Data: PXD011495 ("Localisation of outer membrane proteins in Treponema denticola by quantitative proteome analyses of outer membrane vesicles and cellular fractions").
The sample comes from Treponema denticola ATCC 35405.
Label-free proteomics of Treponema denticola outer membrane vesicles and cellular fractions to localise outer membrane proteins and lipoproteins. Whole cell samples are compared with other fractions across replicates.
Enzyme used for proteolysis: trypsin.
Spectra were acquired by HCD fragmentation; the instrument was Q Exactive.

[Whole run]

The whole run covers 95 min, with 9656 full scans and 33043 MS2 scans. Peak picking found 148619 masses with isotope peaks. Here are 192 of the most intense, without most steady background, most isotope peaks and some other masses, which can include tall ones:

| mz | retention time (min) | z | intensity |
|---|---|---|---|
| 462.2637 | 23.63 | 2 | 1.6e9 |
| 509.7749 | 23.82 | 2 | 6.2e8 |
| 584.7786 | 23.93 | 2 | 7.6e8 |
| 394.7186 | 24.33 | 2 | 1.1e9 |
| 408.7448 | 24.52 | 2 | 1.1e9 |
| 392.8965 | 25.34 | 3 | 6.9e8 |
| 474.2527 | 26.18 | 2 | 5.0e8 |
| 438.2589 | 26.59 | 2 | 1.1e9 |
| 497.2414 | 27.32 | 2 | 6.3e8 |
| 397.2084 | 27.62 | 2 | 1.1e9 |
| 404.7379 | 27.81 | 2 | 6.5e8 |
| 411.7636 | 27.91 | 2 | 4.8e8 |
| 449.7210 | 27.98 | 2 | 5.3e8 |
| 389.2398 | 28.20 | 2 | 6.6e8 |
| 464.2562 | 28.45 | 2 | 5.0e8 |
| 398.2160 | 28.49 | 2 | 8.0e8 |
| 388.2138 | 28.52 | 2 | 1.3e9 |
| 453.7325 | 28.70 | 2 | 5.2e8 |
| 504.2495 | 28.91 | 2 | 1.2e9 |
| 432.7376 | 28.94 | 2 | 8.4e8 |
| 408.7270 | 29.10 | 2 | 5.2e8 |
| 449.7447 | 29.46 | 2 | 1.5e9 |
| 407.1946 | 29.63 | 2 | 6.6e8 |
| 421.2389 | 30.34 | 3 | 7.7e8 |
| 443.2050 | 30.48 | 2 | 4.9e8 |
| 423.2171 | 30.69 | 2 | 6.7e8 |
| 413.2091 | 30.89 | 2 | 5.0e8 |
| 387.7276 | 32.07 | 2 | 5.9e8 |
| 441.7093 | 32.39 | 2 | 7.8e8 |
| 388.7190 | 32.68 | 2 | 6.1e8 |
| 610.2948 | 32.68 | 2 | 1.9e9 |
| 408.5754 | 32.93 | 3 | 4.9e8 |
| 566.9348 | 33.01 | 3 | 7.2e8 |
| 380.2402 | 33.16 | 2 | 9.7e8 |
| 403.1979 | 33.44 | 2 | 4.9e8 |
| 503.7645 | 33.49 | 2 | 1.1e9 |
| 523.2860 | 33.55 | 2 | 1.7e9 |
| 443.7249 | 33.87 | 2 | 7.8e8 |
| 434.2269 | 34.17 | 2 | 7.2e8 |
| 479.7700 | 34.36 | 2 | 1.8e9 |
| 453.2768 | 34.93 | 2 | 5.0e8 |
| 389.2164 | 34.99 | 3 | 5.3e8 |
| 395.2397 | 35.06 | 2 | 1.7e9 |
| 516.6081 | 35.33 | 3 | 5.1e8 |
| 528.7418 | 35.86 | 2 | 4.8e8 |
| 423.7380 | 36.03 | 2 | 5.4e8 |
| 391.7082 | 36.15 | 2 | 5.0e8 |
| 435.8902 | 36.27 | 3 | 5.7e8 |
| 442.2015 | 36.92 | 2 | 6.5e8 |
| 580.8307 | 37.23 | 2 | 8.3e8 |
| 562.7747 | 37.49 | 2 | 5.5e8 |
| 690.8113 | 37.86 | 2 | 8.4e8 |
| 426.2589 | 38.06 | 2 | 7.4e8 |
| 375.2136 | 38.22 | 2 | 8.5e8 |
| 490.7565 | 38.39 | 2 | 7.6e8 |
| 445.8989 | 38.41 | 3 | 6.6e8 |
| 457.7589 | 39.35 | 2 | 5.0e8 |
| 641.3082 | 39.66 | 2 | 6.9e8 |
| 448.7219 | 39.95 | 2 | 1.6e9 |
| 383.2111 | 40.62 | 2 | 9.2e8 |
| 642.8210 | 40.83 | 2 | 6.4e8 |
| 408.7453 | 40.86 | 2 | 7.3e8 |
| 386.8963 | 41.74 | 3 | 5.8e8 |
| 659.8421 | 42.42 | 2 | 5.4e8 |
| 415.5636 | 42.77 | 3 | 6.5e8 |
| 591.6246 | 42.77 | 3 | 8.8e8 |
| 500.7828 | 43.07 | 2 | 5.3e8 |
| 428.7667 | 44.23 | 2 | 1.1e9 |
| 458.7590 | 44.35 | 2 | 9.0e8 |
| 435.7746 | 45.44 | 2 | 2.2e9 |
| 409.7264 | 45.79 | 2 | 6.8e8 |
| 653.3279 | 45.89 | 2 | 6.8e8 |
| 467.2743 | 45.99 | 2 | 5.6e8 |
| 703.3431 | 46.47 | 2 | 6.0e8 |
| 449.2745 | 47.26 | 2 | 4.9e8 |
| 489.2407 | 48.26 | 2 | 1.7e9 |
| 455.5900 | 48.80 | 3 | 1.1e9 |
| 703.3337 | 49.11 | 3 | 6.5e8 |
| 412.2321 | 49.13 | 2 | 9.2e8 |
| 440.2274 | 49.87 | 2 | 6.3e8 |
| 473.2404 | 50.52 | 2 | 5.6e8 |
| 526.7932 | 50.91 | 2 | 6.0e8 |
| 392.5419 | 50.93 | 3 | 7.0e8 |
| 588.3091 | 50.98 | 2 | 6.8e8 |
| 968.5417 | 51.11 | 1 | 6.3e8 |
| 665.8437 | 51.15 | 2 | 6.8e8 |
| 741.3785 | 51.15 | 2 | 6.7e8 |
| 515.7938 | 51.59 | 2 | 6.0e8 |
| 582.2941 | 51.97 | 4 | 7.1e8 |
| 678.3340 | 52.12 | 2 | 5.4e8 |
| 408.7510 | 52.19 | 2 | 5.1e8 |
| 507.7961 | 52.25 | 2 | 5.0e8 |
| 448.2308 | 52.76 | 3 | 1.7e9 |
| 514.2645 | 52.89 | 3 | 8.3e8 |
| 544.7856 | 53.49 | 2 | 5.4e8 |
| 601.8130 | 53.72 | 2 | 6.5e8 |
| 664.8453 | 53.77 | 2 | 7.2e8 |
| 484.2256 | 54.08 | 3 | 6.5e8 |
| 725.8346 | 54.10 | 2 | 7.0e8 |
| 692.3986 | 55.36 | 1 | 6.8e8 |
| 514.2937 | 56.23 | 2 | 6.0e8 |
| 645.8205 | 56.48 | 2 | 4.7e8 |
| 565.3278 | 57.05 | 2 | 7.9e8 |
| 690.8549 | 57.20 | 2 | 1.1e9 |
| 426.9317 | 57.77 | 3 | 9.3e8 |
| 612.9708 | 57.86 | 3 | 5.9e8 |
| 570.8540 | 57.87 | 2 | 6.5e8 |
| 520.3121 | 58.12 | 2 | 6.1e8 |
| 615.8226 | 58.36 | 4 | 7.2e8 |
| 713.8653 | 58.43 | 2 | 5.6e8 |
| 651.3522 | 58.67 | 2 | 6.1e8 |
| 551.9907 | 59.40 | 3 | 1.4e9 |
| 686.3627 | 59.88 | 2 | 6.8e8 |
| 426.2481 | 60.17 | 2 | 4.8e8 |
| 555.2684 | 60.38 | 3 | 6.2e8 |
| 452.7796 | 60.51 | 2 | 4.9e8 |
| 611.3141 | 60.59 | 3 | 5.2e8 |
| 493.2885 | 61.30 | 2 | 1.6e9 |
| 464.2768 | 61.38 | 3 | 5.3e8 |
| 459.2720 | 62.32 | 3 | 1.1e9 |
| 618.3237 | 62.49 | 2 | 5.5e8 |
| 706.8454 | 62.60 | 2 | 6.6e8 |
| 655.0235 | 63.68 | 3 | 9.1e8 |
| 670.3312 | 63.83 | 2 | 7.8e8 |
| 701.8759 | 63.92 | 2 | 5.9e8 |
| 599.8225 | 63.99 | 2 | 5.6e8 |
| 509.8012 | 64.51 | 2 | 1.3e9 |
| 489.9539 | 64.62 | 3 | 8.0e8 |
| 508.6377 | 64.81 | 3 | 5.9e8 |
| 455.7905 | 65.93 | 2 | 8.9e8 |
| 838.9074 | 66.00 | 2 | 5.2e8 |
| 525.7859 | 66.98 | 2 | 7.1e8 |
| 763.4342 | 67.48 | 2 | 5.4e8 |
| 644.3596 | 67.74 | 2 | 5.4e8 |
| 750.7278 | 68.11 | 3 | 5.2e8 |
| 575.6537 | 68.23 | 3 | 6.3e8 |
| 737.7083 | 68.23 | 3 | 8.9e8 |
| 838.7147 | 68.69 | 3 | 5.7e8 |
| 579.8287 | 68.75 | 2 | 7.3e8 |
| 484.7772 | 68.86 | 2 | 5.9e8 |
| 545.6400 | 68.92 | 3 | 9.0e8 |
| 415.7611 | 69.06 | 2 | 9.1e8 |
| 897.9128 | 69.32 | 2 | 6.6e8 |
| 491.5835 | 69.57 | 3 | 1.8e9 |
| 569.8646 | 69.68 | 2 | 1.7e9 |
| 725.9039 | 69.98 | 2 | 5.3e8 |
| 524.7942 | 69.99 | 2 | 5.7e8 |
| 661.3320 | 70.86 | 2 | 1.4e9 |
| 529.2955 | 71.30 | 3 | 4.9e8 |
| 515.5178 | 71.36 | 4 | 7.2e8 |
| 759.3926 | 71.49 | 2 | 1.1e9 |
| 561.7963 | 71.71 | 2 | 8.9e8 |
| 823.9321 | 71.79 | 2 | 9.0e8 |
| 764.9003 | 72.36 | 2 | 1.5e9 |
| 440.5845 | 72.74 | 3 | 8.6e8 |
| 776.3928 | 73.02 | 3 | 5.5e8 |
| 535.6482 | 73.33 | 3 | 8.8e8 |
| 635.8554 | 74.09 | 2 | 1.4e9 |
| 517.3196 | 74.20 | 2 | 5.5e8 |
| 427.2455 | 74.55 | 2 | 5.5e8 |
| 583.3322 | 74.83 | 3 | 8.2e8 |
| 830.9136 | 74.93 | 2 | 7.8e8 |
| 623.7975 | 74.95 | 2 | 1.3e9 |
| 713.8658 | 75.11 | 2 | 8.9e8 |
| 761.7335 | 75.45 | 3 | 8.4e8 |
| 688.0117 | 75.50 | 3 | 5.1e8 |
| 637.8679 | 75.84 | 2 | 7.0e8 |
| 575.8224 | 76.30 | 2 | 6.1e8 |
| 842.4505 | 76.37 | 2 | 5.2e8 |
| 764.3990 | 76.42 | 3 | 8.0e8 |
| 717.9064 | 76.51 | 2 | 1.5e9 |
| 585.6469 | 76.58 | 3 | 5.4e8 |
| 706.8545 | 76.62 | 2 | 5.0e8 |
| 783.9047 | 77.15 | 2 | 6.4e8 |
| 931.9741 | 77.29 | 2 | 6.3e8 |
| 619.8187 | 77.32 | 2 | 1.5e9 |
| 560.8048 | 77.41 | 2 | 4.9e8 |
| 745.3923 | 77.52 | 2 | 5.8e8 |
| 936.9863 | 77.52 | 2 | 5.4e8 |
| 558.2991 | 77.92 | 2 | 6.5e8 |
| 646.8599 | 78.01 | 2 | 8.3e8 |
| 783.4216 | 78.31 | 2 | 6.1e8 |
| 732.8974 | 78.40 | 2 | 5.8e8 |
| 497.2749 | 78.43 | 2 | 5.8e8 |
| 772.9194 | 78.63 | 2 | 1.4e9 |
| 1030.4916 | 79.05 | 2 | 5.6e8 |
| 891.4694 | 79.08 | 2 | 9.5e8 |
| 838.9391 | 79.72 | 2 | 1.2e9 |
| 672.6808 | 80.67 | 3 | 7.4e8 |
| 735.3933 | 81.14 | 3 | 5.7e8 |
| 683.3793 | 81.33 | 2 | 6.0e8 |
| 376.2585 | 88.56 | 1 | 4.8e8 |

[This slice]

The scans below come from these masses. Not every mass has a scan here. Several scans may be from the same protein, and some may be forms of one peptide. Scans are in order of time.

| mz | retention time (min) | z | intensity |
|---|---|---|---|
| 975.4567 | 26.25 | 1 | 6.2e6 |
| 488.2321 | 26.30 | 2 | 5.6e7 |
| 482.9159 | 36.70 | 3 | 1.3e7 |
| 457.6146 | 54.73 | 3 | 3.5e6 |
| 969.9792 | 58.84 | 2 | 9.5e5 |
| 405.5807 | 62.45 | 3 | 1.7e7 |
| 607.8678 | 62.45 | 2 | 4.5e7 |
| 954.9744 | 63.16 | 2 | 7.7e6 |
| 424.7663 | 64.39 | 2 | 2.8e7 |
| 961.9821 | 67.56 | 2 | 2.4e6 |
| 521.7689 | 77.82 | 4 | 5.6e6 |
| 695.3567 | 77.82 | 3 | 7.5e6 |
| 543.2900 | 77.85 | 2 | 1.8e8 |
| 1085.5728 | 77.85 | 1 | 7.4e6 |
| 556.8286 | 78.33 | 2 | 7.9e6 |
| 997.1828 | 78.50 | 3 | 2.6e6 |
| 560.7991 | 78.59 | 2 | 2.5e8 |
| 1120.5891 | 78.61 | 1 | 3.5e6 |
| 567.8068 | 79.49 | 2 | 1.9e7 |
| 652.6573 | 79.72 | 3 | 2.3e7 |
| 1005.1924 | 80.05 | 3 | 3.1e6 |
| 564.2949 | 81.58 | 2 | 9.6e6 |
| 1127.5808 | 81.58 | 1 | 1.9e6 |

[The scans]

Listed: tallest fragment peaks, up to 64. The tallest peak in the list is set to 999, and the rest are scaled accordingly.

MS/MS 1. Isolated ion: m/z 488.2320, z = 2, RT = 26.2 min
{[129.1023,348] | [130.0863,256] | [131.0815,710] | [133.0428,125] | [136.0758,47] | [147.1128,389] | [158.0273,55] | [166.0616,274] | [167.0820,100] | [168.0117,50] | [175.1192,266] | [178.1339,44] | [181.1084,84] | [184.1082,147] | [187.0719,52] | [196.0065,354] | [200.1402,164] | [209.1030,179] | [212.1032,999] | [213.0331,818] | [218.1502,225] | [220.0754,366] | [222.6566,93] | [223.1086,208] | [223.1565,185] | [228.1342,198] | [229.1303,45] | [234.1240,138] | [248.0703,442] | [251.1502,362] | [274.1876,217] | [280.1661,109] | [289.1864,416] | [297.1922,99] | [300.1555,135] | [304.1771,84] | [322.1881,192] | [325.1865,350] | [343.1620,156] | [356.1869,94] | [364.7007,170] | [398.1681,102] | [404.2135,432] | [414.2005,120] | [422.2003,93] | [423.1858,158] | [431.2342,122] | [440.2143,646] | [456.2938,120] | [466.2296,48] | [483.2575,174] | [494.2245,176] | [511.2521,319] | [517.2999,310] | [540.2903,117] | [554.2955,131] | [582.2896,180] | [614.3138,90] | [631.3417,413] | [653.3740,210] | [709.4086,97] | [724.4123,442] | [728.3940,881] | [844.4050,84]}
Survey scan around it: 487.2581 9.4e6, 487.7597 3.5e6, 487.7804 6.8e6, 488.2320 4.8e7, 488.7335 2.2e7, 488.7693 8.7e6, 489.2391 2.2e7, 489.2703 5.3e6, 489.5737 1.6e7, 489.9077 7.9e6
Fragment matches: 147.11 (y1), 218.15 (y2), 289.19 (y3), 404.21 (y4), 517.30 (y5), 631.34 (y6), 728.39 (y7), 364.70 (y7(2+)), 248.07 (b2), 129.10 (y1-18), 130.09 (y1-17), 200.14 (y2-18), 614.31 (y6-17), 356.19 (y7-17(2+)), 220.08 (a2), 300.16 (internal-LDA), 325.19 (internal-PNL), 343.16 (internal-NLD), 414.20 (internal-NLDA), 440.21 (internal-PNLD), 511.25 (internal-PNLDA), 582.29 (internal-PNLDAA), 133.04 (Imm-C(cam))
ID: SC(cam)PNLDAAK
Certainty: 99%

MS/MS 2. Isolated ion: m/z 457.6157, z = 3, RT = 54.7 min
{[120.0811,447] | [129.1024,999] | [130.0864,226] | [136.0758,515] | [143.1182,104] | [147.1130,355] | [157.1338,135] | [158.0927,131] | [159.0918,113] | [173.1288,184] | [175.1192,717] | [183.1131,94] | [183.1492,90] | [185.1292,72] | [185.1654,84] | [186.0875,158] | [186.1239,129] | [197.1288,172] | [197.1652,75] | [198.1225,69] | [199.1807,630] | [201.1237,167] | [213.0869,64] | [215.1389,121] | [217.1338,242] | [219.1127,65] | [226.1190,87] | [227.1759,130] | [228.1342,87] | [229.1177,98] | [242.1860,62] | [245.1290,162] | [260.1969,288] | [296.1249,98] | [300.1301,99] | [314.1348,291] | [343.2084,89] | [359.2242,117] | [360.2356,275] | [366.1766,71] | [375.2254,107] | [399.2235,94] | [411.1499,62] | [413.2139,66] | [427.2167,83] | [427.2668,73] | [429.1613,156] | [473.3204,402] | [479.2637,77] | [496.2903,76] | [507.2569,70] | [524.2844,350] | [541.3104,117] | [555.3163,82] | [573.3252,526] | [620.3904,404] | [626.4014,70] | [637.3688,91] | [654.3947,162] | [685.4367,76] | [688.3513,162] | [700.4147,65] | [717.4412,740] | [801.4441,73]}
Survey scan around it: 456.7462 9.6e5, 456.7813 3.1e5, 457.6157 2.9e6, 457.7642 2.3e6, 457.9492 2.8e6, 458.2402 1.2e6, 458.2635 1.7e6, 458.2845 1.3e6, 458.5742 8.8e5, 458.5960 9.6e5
Fragment matches: 175.12 (y1), 360.24 (y3), 473.32 (y4), 620.39 (y5), 717.44 (y6), 359.22 (y6(2+)), 242.19 (b2), 427.27 (b4), 541.31 (b5), 654.39 (b6), 158.09 (y1-17), 343.21 (y3-17), 700.41 (y6-17), 524.28 (b5-17), 637.37 (b6-17), 626.40 (a6), 300.13 (internal-NAN), 413.21 (internal-INAN), 120.08 (Imm-F)
ID: KINANIPFLGKR
Certainty: 99%

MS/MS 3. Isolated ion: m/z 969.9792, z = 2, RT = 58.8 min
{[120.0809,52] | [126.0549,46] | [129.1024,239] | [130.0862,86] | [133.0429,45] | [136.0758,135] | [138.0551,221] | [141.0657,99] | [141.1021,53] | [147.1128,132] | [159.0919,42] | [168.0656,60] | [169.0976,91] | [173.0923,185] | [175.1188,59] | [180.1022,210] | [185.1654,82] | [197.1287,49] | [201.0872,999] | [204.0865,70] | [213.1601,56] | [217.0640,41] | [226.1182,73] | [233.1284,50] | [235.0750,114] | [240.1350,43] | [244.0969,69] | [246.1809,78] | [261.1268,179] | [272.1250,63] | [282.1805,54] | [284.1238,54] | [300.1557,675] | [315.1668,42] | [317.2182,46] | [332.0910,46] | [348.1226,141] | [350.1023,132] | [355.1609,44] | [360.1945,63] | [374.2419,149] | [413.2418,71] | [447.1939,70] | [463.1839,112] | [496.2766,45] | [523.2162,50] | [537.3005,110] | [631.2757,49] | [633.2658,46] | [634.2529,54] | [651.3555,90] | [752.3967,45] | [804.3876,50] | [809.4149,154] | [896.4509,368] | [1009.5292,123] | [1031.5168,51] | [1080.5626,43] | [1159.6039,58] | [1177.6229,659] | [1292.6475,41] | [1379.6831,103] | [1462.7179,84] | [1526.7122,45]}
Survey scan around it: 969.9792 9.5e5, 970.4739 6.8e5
Fragment matches: 147.11 (y1), 246.18 (y2), 317.22 (y3), 374.24 (y4), 537.30 (y5), 651.36 (y6), 752.40 (y7), 809.41 (y8), 896.45 (y9), 1009.53 (y10), 1080.56 (y11), 1177.62 (y12), 1292.65 (y13), 1379.68 (y14), 1526.71 (y15), 201.09 (b2), 300.16 (b3), 413.24 (b4), 129.10 (y1-18), 130.09 (y1-17), 1159.60 (y12-18), 1462.72 (y15-64), 496.28 (b5-64), 173.09 (a2), 141.10 (internal-PA-28), 169.10 (internal-PA), 185.17 (internal-VI-28), 213.16 (internal-VI), 217.06 (internal-M(ox)S-18), 235.08 (internal-M(ox)S), 261.13 (internal-IM(ox)), 282.18 (internal-PAI), 284.12 (internal-DPA), 332.09 (internal-M(ox)SD-18), 350.10 (internal-M(ox)SD), 360.19 (internal-VIM(ox)), 463.18 (internal-IM(ox)SD), 136.08 (Imm-Y)
ID: GE(me)VIM(ox)SDPAISGTNYGAVK
Certainty: 90%

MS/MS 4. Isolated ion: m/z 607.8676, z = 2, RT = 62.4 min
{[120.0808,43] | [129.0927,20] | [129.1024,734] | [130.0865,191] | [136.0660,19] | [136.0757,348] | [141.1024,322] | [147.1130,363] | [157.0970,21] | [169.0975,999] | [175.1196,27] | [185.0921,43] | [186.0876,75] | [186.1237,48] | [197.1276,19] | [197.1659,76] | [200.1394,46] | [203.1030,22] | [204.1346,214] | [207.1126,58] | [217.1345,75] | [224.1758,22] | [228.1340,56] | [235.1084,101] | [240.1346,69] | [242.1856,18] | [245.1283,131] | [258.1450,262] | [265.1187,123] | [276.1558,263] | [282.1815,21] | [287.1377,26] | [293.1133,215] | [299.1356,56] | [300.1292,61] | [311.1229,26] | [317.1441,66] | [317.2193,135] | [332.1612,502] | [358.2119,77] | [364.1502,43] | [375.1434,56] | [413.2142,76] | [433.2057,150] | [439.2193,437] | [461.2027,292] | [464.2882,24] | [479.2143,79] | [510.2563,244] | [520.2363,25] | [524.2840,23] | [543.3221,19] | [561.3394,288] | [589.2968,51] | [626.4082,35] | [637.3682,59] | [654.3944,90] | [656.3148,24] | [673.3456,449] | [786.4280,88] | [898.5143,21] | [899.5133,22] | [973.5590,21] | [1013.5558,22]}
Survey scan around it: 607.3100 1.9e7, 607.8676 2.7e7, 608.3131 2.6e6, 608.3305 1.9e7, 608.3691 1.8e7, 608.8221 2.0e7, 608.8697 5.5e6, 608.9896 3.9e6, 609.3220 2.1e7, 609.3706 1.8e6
Compared with scan 2, this peptide measures about 156.10 Da lighter. Shared peaks include scan 2's b2 and b6. Shifted by that mass: that scan's y3 to 204.13 (y2 here), y4 to 317.22 (y3 here), y5 to 464.29 (y4 here), y6 to 561.34 (y5 here).
Fragment matches: 147.11 (y1), 204.13 (y2), 317.22 (y3), 464.29 (y4), 561.34 (y5), 973.56 (y9), 242.19 (b2), 654.39 (b6), 898.51 (b8), 129.10 (y1-18), 130.09 (y1-17), 186.12 (y2-18), 224.18 (b2-18), 524.28 (b5-17), 637.37 (b6-17), 120.08 (Imm-F)
ID: KINANIPFLGK
Certainty: 99%
Looks chimeric with: TTNLLPAIC(cam)GR/2 at m/z 608.33, with 175.12 (y1), 203.10 (b2), 317.14 (b3), 673.35 (y6), 786.43 (y7), 899.51 (y8), 1013.56 (y9)

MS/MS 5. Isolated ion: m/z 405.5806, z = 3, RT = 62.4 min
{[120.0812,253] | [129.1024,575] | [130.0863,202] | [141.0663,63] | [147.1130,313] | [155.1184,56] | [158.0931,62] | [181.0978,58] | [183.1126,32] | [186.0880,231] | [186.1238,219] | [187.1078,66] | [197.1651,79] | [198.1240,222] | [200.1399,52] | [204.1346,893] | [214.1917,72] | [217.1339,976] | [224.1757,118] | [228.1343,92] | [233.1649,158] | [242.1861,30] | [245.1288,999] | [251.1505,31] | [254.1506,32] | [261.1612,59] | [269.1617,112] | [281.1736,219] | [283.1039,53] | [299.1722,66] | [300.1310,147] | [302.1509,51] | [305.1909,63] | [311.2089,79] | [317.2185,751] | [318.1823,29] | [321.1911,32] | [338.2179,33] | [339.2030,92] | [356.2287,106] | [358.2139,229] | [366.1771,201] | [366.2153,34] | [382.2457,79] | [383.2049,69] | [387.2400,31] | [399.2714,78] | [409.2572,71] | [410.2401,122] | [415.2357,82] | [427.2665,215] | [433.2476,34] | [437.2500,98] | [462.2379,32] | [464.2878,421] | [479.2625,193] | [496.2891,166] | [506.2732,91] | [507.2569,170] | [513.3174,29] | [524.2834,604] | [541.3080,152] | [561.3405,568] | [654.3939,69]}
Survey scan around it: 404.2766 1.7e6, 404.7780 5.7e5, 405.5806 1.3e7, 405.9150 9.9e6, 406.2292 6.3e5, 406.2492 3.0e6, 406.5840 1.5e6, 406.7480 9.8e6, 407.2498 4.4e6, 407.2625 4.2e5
Same neutral mass as scan 4, in a different charge state and at about the same time. The peaks in common include scan 4's b2, b6, y1, y2, y3, y4 and y5.
Fragment matches: 147.11 (y1), 204.13 (y2), 317.22 (y3), 464.29 (y4), 561.34 (y5), 281.17 (y5(2+)), 242.19 (b2), 356.23 (b3), 427.27 (b4), 541.31 (b5), 654.39 (b6), 129.10 (y1-18), 130.09 (y1-17), 186.12 (y2-18), 187.11 (y2-17), 224.18 (b2-18), 338.22 (b3-18), 339.20 (b3-17), 409.26 (b4-18), 410.24 (b4-17), 524.28 (b5-17), 214.19 (a2), 399.27 (a4), 513.32 (a5), 158.09 (internal-NA-28), 186.09 (internal-NA), 200.14 (internal-IN-28), 217.13 (internal-PF-28), 228.13 (internal-IN), 233.16 (internal-FL-28), 245.13 (internal-PF), 261.16 (internal-FL), 299.17 (internal-INA), 300.13 (internal-NAN), 318.18 (internal-FLG), 358.21 (internal-IPF), 415.24 (internal-PFLG), 120.08 (Imm-F)
ID: KINANIPFLGK
Certainty: 99%

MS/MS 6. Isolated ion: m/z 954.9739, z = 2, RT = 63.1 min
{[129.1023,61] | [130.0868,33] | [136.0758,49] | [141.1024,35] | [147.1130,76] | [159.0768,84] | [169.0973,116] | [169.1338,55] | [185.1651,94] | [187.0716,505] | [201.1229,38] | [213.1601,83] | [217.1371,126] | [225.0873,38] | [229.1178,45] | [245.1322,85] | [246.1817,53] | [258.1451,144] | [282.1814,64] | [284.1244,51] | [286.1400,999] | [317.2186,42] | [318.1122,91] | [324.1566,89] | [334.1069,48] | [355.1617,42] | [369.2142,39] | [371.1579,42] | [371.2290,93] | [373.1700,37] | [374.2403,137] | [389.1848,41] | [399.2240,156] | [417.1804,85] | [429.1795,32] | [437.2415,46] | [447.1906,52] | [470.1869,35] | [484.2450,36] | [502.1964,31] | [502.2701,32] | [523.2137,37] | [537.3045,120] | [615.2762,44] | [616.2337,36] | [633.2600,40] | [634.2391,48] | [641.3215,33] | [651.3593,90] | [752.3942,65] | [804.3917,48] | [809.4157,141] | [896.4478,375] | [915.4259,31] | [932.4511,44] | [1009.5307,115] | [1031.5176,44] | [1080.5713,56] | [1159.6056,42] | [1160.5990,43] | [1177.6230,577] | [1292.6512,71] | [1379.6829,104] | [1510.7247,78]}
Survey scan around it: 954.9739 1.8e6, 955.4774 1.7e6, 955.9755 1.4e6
Relative to scan 3, the neutral mass is about 30.01 Da lighter. Shared peaks include that scan's y7, y8, y9, y10, y11, y12, y13 and y14.
Fragment matches: 147.11 (y1), 246.18 (y2), 317.22 (y3), 374.24 (y4), 537.30 (y5), 752.39 (y7), 809.42 (y8), 896.45 (y9), 1009.53 (y10), 1080.57 (y11), 1177.62 (y12), 1292.65 (y13), 1379.68 (y14), 1510.72 (y15), 187.07 (b2), 286.14 (b3), 399.22 (b4), 129.10 (y1-18), 130.09 (y1-17), 1159.61 (y12-18), 1160.60 (y12-17), 159.08 (a2), 258.15 (a3), 371.23 (a4), 141.10 (internal-PA-28), 169.10 (internal-PA), 185.17 (internal-VI-28), 201.12 (internal-IS), 213.16 (internal-VI), 217.14 (internal-IM-28), 229.12 (internal-EV), 245.13 (internal-IM), 282.18 (internal-PAI), 284.12 (internal-DPA), 334.11 (internal-MSD), 369.21 (internal-PAIS), 371.16 (internal-SDPA), 447.19 (internal-IMSD), 136.08 (Imm-Y)
ID: GEVIMSDPAISGTNYGAVK
Certainty: 99%

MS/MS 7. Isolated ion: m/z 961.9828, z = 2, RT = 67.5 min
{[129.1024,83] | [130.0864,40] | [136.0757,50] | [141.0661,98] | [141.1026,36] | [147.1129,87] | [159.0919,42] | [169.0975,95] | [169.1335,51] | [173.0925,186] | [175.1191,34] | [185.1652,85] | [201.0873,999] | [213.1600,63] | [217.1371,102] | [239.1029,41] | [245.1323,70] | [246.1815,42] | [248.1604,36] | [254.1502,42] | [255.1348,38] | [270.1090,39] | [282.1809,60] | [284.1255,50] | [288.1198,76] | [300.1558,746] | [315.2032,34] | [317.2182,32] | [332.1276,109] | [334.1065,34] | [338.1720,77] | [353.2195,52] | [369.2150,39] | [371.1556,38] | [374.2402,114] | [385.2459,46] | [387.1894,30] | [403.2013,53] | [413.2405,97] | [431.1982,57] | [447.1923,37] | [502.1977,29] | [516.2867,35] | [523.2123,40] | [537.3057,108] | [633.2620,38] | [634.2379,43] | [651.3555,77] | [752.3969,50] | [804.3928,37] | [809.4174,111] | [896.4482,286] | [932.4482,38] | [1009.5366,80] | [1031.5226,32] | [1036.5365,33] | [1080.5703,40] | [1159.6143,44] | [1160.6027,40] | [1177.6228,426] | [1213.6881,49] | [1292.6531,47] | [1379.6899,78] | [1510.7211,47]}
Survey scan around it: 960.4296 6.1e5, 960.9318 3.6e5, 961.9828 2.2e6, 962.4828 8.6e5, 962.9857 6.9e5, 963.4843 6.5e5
Against scan 6, the neutral mass is about 14.02 Da heavier. Recurring here: scan 6's y8, y9, y10, y11, y12, y13, y14 and y15. Shifted by that mass: scan 6's b2 to 201.09, b3 to 300.16, b4 to 413.24.
Fragment matches: 147.11 (y1), 246.18 (y2), 317.22 (y3), 374.24 (y4), 537.31 (y5), 752.40 (y7), 809.42 (y8), 896.45 (y9), 1009.54 (y10), 1080.57 (y11), 1177.62 (y12), 1292.65 (y13), 1379.69 (y14), 1510.72 (y15), 201.09 (b2), 300.16 (b3), 413.24 (b4), 129.10 (y1-18), 130.09 (y1-17), 1159.61 (y12-18), 1160.60 (y12-17), 173.09 (a2), 385.25 (a4), 141.10 (internal-PA-28), 169.10 (internal-PA), 185.17 (internal-VI-28), 213.16 (internal-VI), 217.14 (internal-IM-28), 245.13 (internal-IM), 282.18 (internal-PAI), 284.13 (internal-DPA), 334.11 (internal-MSD), 369.22 (internal-PAIS), 371.16 (internal-SDPA), 447.19 (internal-IMSD), 136.08 (Imm-Y)
ID: GE(me)VIMSDPAISGTNYGAVK
Certainty: 90%

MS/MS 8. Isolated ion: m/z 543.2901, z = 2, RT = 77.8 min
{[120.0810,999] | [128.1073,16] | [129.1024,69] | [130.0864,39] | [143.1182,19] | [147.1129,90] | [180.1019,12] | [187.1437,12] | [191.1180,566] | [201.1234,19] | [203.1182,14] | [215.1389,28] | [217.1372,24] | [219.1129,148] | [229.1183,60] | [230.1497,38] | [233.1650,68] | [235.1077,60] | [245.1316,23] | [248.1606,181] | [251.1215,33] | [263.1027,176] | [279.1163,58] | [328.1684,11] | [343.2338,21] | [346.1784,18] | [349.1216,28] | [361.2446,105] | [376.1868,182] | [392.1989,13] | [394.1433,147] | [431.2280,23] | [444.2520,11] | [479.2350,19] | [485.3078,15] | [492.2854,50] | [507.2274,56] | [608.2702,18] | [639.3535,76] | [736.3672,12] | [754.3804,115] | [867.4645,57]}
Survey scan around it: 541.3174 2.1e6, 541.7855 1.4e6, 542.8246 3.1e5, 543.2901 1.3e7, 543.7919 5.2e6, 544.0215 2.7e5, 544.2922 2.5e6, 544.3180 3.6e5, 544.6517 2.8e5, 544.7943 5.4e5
Fragment matches: 147.11 (y1), 248.16 (y2), 361.24 (y3), 492.29 (y4), 639.35 (y5), 754.38 (y6), 867.46 (y7), 219.11 (b2), 129.10 (y1-18), 130.09 (y1-17), 230.15 (y2-18), 343.23 (y3-18), 736.37 (y6-18), 191.12 (a2), 187.14 (internal-LT-28), 201.12 (internal-ID-28), 215.14 (internal-LT), 217.14 (internal-ML-28), 229.12 (internal-ID), 235.11 (internal-DF-28), 245.13 (internal-ML), 251.12 (internal-FM-28), 263.10 (internal-DF), 279.12 (internal-FM), 328.17 (internal-MLT-18), 346.18 (internal-MLT), 376.19 (internal-FID), 392.20 (internal-FML), 394.14 (internal-DFM), 507.23 (internal-IDFM), 120.08 (Imm-F)
ID: AFIDFMLTK
Certainty: 99%

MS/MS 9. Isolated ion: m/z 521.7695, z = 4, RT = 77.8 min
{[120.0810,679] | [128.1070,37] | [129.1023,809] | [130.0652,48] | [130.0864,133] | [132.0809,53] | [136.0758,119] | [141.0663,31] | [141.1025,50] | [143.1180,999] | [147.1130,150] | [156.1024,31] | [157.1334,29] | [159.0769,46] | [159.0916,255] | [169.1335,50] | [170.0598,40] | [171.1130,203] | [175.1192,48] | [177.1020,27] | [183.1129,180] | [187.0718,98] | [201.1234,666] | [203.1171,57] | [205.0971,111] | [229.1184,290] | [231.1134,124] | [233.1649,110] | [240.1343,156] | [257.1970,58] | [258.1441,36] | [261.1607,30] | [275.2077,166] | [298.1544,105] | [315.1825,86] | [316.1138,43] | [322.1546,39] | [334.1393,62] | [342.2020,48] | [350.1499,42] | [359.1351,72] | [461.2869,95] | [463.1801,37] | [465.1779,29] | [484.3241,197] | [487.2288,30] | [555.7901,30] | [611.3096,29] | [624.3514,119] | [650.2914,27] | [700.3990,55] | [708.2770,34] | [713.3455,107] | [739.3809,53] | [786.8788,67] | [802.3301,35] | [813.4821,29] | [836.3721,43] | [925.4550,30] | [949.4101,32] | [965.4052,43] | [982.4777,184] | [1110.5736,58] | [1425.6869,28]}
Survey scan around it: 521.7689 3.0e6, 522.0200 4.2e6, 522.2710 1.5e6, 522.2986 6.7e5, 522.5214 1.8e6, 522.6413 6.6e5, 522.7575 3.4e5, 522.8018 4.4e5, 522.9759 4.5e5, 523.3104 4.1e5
Fragment matches: 147.11 (y1), 275.21 (y2), 461.29 (y3), 624.35 (y4), 739.38 (y5), 925.46 (y6), 982.48 (y7), 1110.57 (y8), 555.79 (y8(2+)), 1425.69 (y11), 713.35 (y11(2+)), 786.88 (y12(2+)), 171.11 (b2), 129.10 (y1-18), 130.09 (y1-17), 257.20 (y2-18), 611.31 (y9-18(2+)), 143.12 (a2), 159.08 (internal-GE-28), 177.10 (internal-FG-28), 187.07 (internal-GE), 201.12 (internal-LD-28), 205.10 (internal-FG), 229.12 (internal-LD), 233.16 (internal-LF-28), 240.13 (internal-EK-18), 258.14 (internal-EK), 261.16 (internal-LF), 315.18 (internal-WK), 316.11 (internal-GEE), 322.15 (internal-YW-28), 334.14 (internal-FGE), 342.20 (internal-LLD), 350.15 (internal-YW), 359.14 (internal-GWD), 463.18 (internal-FGEE), 465.18 (internal-WDY), 487.23 (internal-KGWD), 120.08 (Imm-F), 136.08 (Imm-Y), 159.09 (Imm-W)
ID: GLLDLFGEEKGWDYWKK
Certainty: 99%

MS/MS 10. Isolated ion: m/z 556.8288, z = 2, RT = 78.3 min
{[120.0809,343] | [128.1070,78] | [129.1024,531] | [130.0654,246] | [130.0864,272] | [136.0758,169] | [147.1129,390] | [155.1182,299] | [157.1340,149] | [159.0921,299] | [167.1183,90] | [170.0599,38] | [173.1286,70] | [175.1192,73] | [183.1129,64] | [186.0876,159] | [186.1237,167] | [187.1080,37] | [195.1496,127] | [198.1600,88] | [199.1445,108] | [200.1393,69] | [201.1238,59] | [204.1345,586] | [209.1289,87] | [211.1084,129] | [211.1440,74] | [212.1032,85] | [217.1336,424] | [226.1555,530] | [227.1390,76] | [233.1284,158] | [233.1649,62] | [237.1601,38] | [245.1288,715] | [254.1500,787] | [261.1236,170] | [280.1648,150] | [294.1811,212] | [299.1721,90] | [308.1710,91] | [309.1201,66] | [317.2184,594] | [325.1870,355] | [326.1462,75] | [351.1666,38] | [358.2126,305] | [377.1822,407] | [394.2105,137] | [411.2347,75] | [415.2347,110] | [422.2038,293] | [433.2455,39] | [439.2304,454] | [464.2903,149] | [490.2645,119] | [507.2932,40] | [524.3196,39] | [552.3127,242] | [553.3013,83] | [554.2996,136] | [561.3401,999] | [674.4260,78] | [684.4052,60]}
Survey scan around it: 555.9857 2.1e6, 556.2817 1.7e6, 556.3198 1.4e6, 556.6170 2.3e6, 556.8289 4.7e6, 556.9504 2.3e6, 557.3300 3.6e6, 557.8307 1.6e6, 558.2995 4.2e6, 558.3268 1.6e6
Relative to scan 5, this peptide measures about 102.08 Da lighter. Recurring here: scan 5's y1, y2, y3, y4 and y5. Moved by the same mass: that scan's b3 to 254.15 (b2 here), b4 to 325.19 (b3 here), b5 to 439.23 (b4 here), b6 to 552.31 (b5 here).
Fragment matches: 147.11 (y1), 204.13 (y2), 317.22 (y3), 464.29 (y4), 561.34 (y5), 674.43 (y6), 254.15 (b2), 325.19 (b3), 439.23 (b4), 552.31 (b5), 129.10 (y1-18), 130.09 (y1-17), 186.12 (y2-18), 187.11 (y2-17), 422.20 (b4-17), 226.16 (a2), 411.23 (a4), 524.32 (a5), 186.09 (internal-NA), 211.14 (internal-IP), 217.13 (internal-PF-28), 245.13 (internal-PF), 299.17 (internal-ANI), 358.21 (internal-IPF), 415.23 (internal-PFLG), 120.08 (Imm-F)
ID: (+26)-INANIPFLGK
Certainty: 90%

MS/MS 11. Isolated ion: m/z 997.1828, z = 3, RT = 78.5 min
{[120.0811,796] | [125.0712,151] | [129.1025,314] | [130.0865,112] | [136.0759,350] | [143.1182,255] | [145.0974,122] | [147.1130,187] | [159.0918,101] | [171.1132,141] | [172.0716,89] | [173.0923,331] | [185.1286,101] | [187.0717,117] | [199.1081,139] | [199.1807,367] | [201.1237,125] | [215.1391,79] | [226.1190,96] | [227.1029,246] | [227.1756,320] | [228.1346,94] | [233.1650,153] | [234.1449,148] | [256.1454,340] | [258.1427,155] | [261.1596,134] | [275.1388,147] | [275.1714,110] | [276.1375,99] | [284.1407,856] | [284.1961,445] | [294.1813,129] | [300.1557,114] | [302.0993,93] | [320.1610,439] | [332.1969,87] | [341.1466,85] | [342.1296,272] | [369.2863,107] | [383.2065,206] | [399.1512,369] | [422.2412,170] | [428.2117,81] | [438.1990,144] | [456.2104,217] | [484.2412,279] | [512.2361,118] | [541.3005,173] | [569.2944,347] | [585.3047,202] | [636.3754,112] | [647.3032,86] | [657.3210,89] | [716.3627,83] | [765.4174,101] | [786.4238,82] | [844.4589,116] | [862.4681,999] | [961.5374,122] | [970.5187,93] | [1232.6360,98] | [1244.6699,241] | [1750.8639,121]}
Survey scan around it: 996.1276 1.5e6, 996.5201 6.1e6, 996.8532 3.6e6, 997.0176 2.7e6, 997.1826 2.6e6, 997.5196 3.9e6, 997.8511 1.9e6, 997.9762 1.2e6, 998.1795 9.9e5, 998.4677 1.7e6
Fragment matches: 147.11 (y1), 294.18 (y2), 636.38 (y6), 765.42 (y7), 862.47 (y8), 961.54 (y9), 1244.67 (y11), 185.13 (b2), 300.16 (b3), 657.32 (b6), 970.52 (b9), 129.10 (y1-18), 130.09 (y1-17), 844.46 (y8-18), 320.16 (b6-18(2+)), 302.10 (internal-ADD), 332.20 (internal-AIF), 342.13 (internal-PED), 383.21 (internal-PWV), 399.15 (internal-PEDG), 456.21 (internal-PEGTA), 512.24 (internal-PEDGI), 569.29 (internal-PEGTAI), 120.08 (Imm-F), 136.08 (Imm-Y), 159.09 (Imm-W)
ID: LADDKNLTVVYPEDGIPWVPEGTAIFK picked at isotope +2
Certainty: 90%

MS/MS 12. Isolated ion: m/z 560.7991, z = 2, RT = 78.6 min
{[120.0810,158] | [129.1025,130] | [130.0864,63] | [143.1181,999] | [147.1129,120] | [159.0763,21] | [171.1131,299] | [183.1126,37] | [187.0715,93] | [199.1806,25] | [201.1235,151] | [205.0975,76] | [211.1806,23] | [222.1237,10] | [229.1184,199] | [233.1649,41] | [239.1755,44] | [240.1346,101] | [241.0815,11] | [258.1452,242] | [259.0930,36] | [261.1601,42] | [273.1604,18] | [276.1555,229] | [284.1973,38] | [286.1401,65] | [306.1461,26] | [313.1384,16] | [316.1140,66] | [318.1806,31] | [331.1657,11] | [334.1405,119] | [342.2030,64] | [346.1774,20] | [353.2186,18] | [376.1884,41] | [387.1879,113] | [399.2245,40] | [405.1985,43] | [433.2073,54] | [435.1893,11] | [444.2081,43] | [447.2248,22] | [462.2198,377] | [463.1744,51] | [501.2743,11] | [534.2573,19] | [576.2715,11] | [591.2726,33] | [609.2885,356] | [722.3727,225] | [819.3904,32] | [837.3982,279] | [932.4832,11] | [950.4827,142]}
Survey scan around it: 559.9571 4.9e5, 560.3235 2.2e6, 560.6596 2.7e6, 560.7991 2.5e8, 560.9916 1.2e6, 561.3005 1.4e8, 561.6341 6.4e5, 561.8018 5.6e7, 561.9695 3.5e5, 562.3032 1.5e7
Relative to scan 9, the neutral mass is about 963.47 Da lighter. Recurring here: scan 9's b2 and y1. Moved by the same mass: scan 9's y11 to 462.22 (y4 here).
Fragment matches: 147.11 (y1), 276.16 (y2), 405.20 (y3), 462.22 (y4), 609.29 (y5), 722.37 (y6), 837.40 (y7), 950.48 (y8), 171.11 (b2), 284.20 (b3), 399.22 (b4), 129.10 (y1-18), 130.09 (y1-17), 258.15 (y2-18), 387.19 (y3-18), 444.21 (y4-18), 591.27 (y5-18), 819.39 (y7-18), 143.12 (a2), 159.08 (internal-GE-28), 187.07 (internal-GE), 201.12 (internal-LD-28), 205.10 (internal-FG), 229.12 (internal-LD), 233.16 (internal-LF-28), 241.08 (internal-EE-18), 259.09 (internal-EE), 261.16 (internal-LF), 316.11 (internal-GEE), 318.18 (internal-LFG), 334.14 (internal-FGE), 342.20 (internal-LLD), 376.19 (internal-DLF), 433.21 (internal-DLFG), 447.22 (internal-LFGE), 120.08 (Imm-F)
ID: GLLDLFGEEK
Certainty: 99%

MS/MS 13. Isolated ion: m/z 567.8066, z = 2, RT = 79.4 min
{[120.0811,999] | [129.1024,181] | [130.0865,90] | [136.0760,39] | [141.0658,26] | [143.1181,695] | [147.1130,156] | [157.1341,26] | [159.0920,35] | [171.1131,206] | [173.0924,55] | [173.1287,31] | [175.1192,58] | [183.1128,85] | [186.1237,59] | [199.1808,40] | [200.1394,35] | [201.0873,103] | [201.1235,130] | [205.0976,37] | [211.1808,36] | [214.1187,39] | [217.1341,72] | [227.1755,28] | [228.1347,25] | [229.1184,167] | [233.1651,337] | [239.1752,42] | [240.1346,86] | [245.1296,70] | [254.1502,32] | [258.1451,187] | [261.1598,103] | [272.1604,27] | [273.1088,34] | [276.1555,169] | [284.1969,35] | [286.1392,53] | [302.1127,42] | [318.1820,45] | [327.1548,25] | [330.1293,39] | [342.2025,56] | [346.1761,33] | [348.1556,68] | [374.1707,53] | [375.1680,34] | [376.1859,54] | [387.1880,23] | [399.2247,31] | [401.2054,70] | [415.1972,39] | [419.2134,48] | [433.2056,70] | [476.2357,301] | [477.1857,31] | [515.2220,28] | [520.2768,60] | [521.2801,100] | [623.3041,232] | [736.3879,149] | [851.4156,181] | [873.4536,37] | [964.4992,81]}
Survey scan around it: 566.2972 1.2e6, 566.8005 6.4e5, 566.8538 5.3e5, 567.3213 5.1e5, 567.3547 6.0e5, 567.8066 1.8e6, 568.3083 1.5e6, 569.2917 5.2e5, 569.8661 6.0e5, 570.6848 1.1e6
Compared with scan 12, the neutral mass is about 14.02 Da heavier. Shared peaks include scan 12's b2, b3, b4, y1 and y2. Shifted by that mass: that scan's y3 to 419.21, y4 to 476.24, y5 to 623.30, y6 to 736.39, y7 to 851.42.
Fragment matches: 147.11 (y1), 276.16 (y2), 419.21 (y3), 476.24 (y4), 623.30 (y5), 736.39 (y6), 851.42 (y7), 964.50 (y8), 171.11 (b2), 284.20 (b3), 399.22 (b4), 129.10 (y1-18), 130.09 (y1-17), 258.15 (y2-18), 401.21 (y3-18), 143.12 (a2), 173.09 (internal-GE(me)-28), 199.18 (internal-LL-28), 201.09 (internal-GE(me)), 201.12 (internal-LD-28), 205.10 (internal-FG), 227.18 (internal-LL), 229.12 (internal-LD), 233.17 (internal-LF-28), 261.16 (internal-LF), 273.11 (internal-E(me)E), 318.18 (internal-LFG), 330.13 (internal-GE(me)E), 342.20 (internal-LLD), 348.16 (internal-FGE(me)), 376.19 (internal-DLF), 433.21 (internal-DLFG), 120.08 (Imm-F)
ID: GLLDLFGE(me)EK
Certainty: 85%

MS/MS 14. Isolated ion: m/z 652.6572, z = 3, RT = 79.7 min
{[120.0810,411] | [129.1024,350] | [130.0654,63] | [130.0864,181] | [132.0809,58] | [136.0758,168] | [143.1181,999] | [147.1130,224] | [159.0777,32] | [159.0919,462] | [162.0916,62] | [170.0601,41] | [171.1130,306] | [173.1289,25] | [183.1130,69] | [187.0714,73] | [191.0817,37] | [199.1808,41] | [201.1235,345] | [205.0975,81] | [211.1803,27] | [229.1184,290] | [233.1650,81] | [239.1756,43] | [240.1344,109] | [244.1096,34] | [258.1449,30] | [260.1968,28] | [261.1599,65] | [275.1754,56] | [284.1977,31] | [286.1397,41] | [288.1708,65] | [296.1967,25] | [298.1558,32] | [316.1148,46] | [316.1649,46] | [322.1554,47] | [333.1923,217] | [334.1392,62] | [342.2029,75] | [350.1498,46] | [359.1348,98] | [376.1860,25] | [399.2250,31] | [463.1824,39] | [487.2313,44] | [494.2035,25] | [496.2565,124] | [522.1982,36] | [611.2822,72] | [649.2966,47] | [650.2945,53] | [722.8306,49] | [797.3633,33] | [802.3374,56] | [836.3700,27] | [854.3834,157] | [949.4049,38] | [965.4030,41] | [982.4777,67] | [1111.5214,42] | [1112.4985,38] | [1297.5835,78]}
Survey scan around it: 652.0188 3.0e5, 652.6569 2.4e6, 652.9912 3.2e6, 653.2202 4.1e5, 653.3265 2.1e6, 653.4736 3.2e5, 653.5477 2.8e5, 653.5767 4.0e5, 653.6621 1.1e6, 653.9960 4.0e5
Against scan 9, the neutral mass is about 128.10 Da lighter. The peaks in common include that scan's b2 and y1. Moved by the same mass: scan 9's y3 to 333.19 (y2 here), y4 to 496.26 (y3 here), y5 to 611.28 (y4 here), y6 to 797.36 (y5 here), y7 to 854.38 (y6 here).
Fragment matches: 147.11 (y1), 333.19 (y2), 496.26 (y3), 611.28 (y4), 797.36 (y5), 854.38 (y6), 982.48 (y7), 1111.52 (y8), 1297.58 (y10), 649.30 (y10(2+)), 722.83 (y11(2+)), 171.11 (b2), 284.20 (b3), 399.23 (b4), 129.10 (y1-18), 130.09 (y1-17), 316.16 (y2-17), 836.37 (y6-18), 143.12 (a2), 159.08 (internal-GE-28), 187.07 (internal-GE), 201.12 (internal-LD-28), 205.10 (internal-FG), 229.12 (internal-LD), 233.17 (internal-LF-28), 240.13 (internal-EK-18), 244.11 (internal-GW), 258.14 (internal-EK), 261.16 (internal-LF), 316.11 (internal-GEE), 322.16 (internal-YW-28), 334.14 (internal-FGE), 342.20 (internal-LLD), 350.15 (internal-YW), 359.13 (internal-GWD), 376.19 (internal-DLF), 463.18 (internal-FGEE), 487.23 (internal-KGWD), 522.20 (internal-GWDY), 120.08 (Imm-F), 136.08 (Imm-Y), 159.09 (Imm-W)
ID: GLLDLFGEEKGWDYWK
Certainty: 99%

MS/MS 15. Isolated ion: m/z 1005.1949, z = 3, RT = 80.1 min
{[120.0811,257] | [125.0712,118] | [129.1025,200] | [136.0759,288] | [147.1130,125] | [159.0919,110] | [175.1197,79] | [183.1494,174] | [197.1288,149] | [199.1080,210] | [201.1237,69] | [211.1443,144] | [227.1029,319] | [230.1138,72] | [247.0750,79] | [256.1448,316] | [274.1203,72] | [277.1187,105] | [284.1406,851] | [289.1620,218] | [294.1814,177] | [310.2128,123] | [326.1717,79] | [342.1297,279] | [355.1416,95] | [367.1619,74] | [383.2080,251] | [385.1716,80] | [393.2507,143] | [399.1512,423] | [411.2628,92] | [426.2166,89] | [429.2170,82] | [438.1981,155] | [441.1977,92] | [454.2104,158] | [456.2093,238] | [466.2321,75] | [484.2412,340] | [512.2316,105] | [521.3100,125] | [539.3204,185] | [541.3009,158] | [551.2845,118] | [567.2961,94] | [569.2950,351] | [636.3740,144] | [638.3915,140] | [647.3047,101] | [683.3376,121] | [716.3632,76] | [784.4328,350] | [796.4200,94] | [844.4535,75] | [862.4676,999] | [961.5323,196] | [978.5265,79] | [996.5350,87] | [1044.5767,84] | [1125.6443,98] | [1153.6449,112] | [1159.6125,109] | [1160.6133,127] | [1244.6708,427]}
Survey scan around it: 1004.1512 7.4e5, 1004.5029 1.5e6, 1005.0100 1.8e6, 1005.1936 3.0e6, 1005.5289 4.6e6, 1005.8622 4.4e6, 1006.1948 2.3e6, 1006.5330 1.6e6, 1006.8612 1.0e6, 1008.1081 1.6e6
Fragment matches: 147.11 (y1), 294.18 (y2), 636.37 (y6), 383.21 (y7(2+)), 862.47 (y8), 961.53 (y9), 1244.67 (y11), 211.14 (b2), 326.17 (b3), 441.20 (b4), 569.30 (b5), 683.34 (b6), 796.42 (b7), 996.54 (b9), 129.10 (y1-18), 844.45 (y8-18), 551.28 (b5-18), 978.53 (b9-18), 183.15 (a2), 541.30 (a5), 230.11 (internal-GTA), 342.13 (internal-PED), 385.17 (internal-PEGT), 399.15 (internal-PEDG), 456.21 (internal-PEGTA), 512.23 (internal-PEDGI), 120.08 (Imm-F), 136.08 (Imm-Y), 159.09 (Imm-W)
ID: (+26)-LADDKNLTVVYPEDGIPWVPEGTAIFK
Certainty: 90%

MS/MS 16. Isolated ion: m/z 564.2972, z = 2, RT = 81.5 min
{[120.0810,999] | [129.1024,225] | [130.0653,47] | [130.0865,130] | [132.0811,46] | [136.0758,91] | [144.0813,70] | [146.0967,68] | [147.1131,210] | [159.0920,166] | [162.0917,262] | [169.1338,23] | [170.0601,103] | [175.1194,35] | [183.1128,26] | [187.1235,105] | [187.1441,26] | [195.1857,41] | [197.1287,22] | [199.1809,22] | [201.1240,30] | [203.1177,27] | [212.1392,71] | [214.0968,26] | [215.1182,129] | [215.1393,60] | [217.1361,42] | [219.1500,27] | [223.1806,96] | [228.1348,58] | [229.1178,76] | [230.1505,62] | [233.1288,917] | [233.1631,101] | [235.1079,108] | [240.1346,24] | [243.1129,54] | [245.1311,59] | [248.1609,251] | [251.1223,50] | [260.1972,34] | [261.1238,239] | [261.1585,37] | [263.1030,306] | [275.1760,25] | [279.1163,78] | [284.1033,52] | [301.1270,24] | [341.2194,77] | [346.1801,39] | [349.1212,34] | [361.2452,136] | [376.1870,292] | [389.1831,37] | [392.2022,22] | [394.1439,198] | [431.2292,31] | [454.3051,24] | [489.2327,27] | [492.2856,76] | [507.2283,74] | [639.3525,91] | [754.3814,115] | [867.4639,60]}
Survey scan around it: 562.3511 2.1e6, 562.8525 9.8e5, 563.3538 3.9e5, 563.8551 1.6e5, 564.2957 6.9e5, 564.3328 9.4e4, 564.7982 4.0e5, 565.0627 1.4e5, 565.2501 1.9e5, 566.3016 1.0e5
Relative to scan 8, this peptide measures about 42.01 Da heavier. The peaks in common include that scan's y1, y2, y3, y4, y5, y6 and y7. Moved by the same mass: that scan's b2 to 261.12.
Fragment matches: 147.11 (y1), 248.16 (y2), 361.25 (y3), 492.29 (y4), 639.35 (y5), 754.38 (y6), 867.46 (y7), 261.12 (b2), 489.23 (b4), 129.10 (y1-18), 130.09 (y1-17), 230.15 (y2-18), 243.11 (b2-18), 233.13 (a2), 187.14 (internal-LT-28), 197.13 (internal-LT-18), 201.12 (internal-ID-28), 215.14 (internal-LT), 217.14 (internal-ML-28), 229.12 (internal-ID), 233.16 (internal-FI-28), 235.11 (internal-DF-28), 245.13 (internal-ML), 251.12 (internal-FM-28), 261.16 (internal-FI), 263.10 (internal-DF), 279.12 (internal-FM), 346.18 (internal-MLT), 376.19 (internal-FID), 392.20 (internal-FML), 394.14 (internal-DFM), 507.23 (internal-IDFM), 120.08 (Imm-F)
ID: (ac)-AFIDFMLTK
Certainty: 85%

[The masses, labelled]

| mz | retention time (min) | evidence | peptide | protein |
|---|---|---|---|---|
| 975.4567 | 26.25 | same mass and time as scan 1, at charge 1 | SC(cam)PNLDAAK | ABC transporter, periplasmic substrate-binding protein (Q73QQ7) |
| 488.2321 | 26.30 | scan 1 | SC(cam)PNLDAAK | ABC transporter, periplasmic substrate-binding protein (Q73QQ7) |
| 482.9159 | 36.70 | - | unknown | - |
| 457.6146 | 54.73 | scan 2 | KINANIPFLGKR | ABC transporter, periplasmic substrate-binding protein (Q73QQ7) |
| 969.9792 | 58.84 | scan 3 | GE(me)VIM(ox)SDPAISGTNYGAVK | ABC transporter, periplasmic substrate-binding protein (Q73QQ7) |
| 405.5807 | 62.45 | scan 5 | KINANIPFLGK | ABC transporter, periplasmic substrate-binding protein (Q73QQ7) |
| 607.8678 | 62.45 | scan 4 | KINANIPFLGK | ABC transporter, periplasmic substrate-binding protein (Q73QQ7) |
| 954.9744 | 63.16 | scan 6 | GEVIMSDPAISGTNYGAVK | ABC transporter, periplasmic substrate-binding protein (Q73QQ7) |
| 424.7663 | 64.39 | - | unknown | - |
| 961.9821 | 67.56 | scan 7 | GE(me)VIMSDPAISGTNYGAVK | ABC transporter, periplasmic substrate-binding protein (Q73QQ7) |
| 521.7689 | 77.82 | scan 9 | GLLDLFGEEKGWDYWKK | ABC transporter, periplasmic substrate-binding protein (Q73QQ7) |
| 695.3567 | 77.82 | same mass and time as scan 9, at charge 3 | GLLDLFGEEKGWDYWKK | ABC transporter, periplasmic substrate-binding protein (Q73QQ7) |
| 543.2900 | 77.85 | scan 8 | AFIDFMLTK | ABC transporter, periplasmic substrate-binding protein (Q73QQ7) |
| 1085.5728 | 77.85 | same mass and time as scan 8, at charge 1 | AFIDFMLTK | ABC transporter, periplasmic substrate-binding protein (Q73QQ7) |
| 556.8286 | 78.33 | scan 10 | (+26)-INANIPFLGK | ABC transporter, periplasmic substrate-binding protein (Q73QQ7) |
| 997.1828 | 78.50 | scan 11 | LADDKNLTVVYPEDGIPWVPEGTAIFK picked at isotope +2 | ABC transporter, periplasmic substrate-binding protein (Q73QQ7) |
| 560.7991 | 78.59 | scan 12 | GLLDLFGEEK | ABC transporter, periplasmic substrate-binding protein (Q73QQ7) |
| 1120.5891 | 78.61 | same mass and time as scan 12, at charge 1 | GLLDLFGEEK | ABC transporter, periplasmic substrate-binding protein (Q73QQ7) |
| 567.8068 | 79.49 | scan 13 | GLLDLFGE(me)EK | ABC transporter, periplasmic substrate-binding protein (Q73QQ7) |
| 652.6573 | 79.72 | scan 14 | GLLDLFGEEKGWDYWK | ABC transporter, periplasmic substrate-binding protein (Q73QQ7) |
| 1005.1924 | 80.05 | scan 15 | (+26)-LADDKNLTVVYPEDGIPWVPEGTAIFK | ABC transporter, periplasmic substrate-binding protein (Q73QQ7) |
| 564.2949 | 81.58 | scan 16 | (ac)-AFIDFMLTK | ABC transporter, periplasmic substrate-binding protein (Q73QQ7) |
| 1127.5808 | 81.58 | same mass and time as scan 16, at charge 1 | (ac)-AFIDFMLTK | ABC transporter, periplasmic substrate-binding protein (Q73QQ7) |

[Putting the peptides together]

- Scans 1, 2, 3, 4, 5, 6, 7, 8, 9, 10, 11, 12, 13, 14, 15 and 16: 10 peptides of ABC transporter, periplasmic substrate-binding protein (TDE_0386, Q73QQ7). These scans cover residues 161-207 and 234-278 of its 338 residues.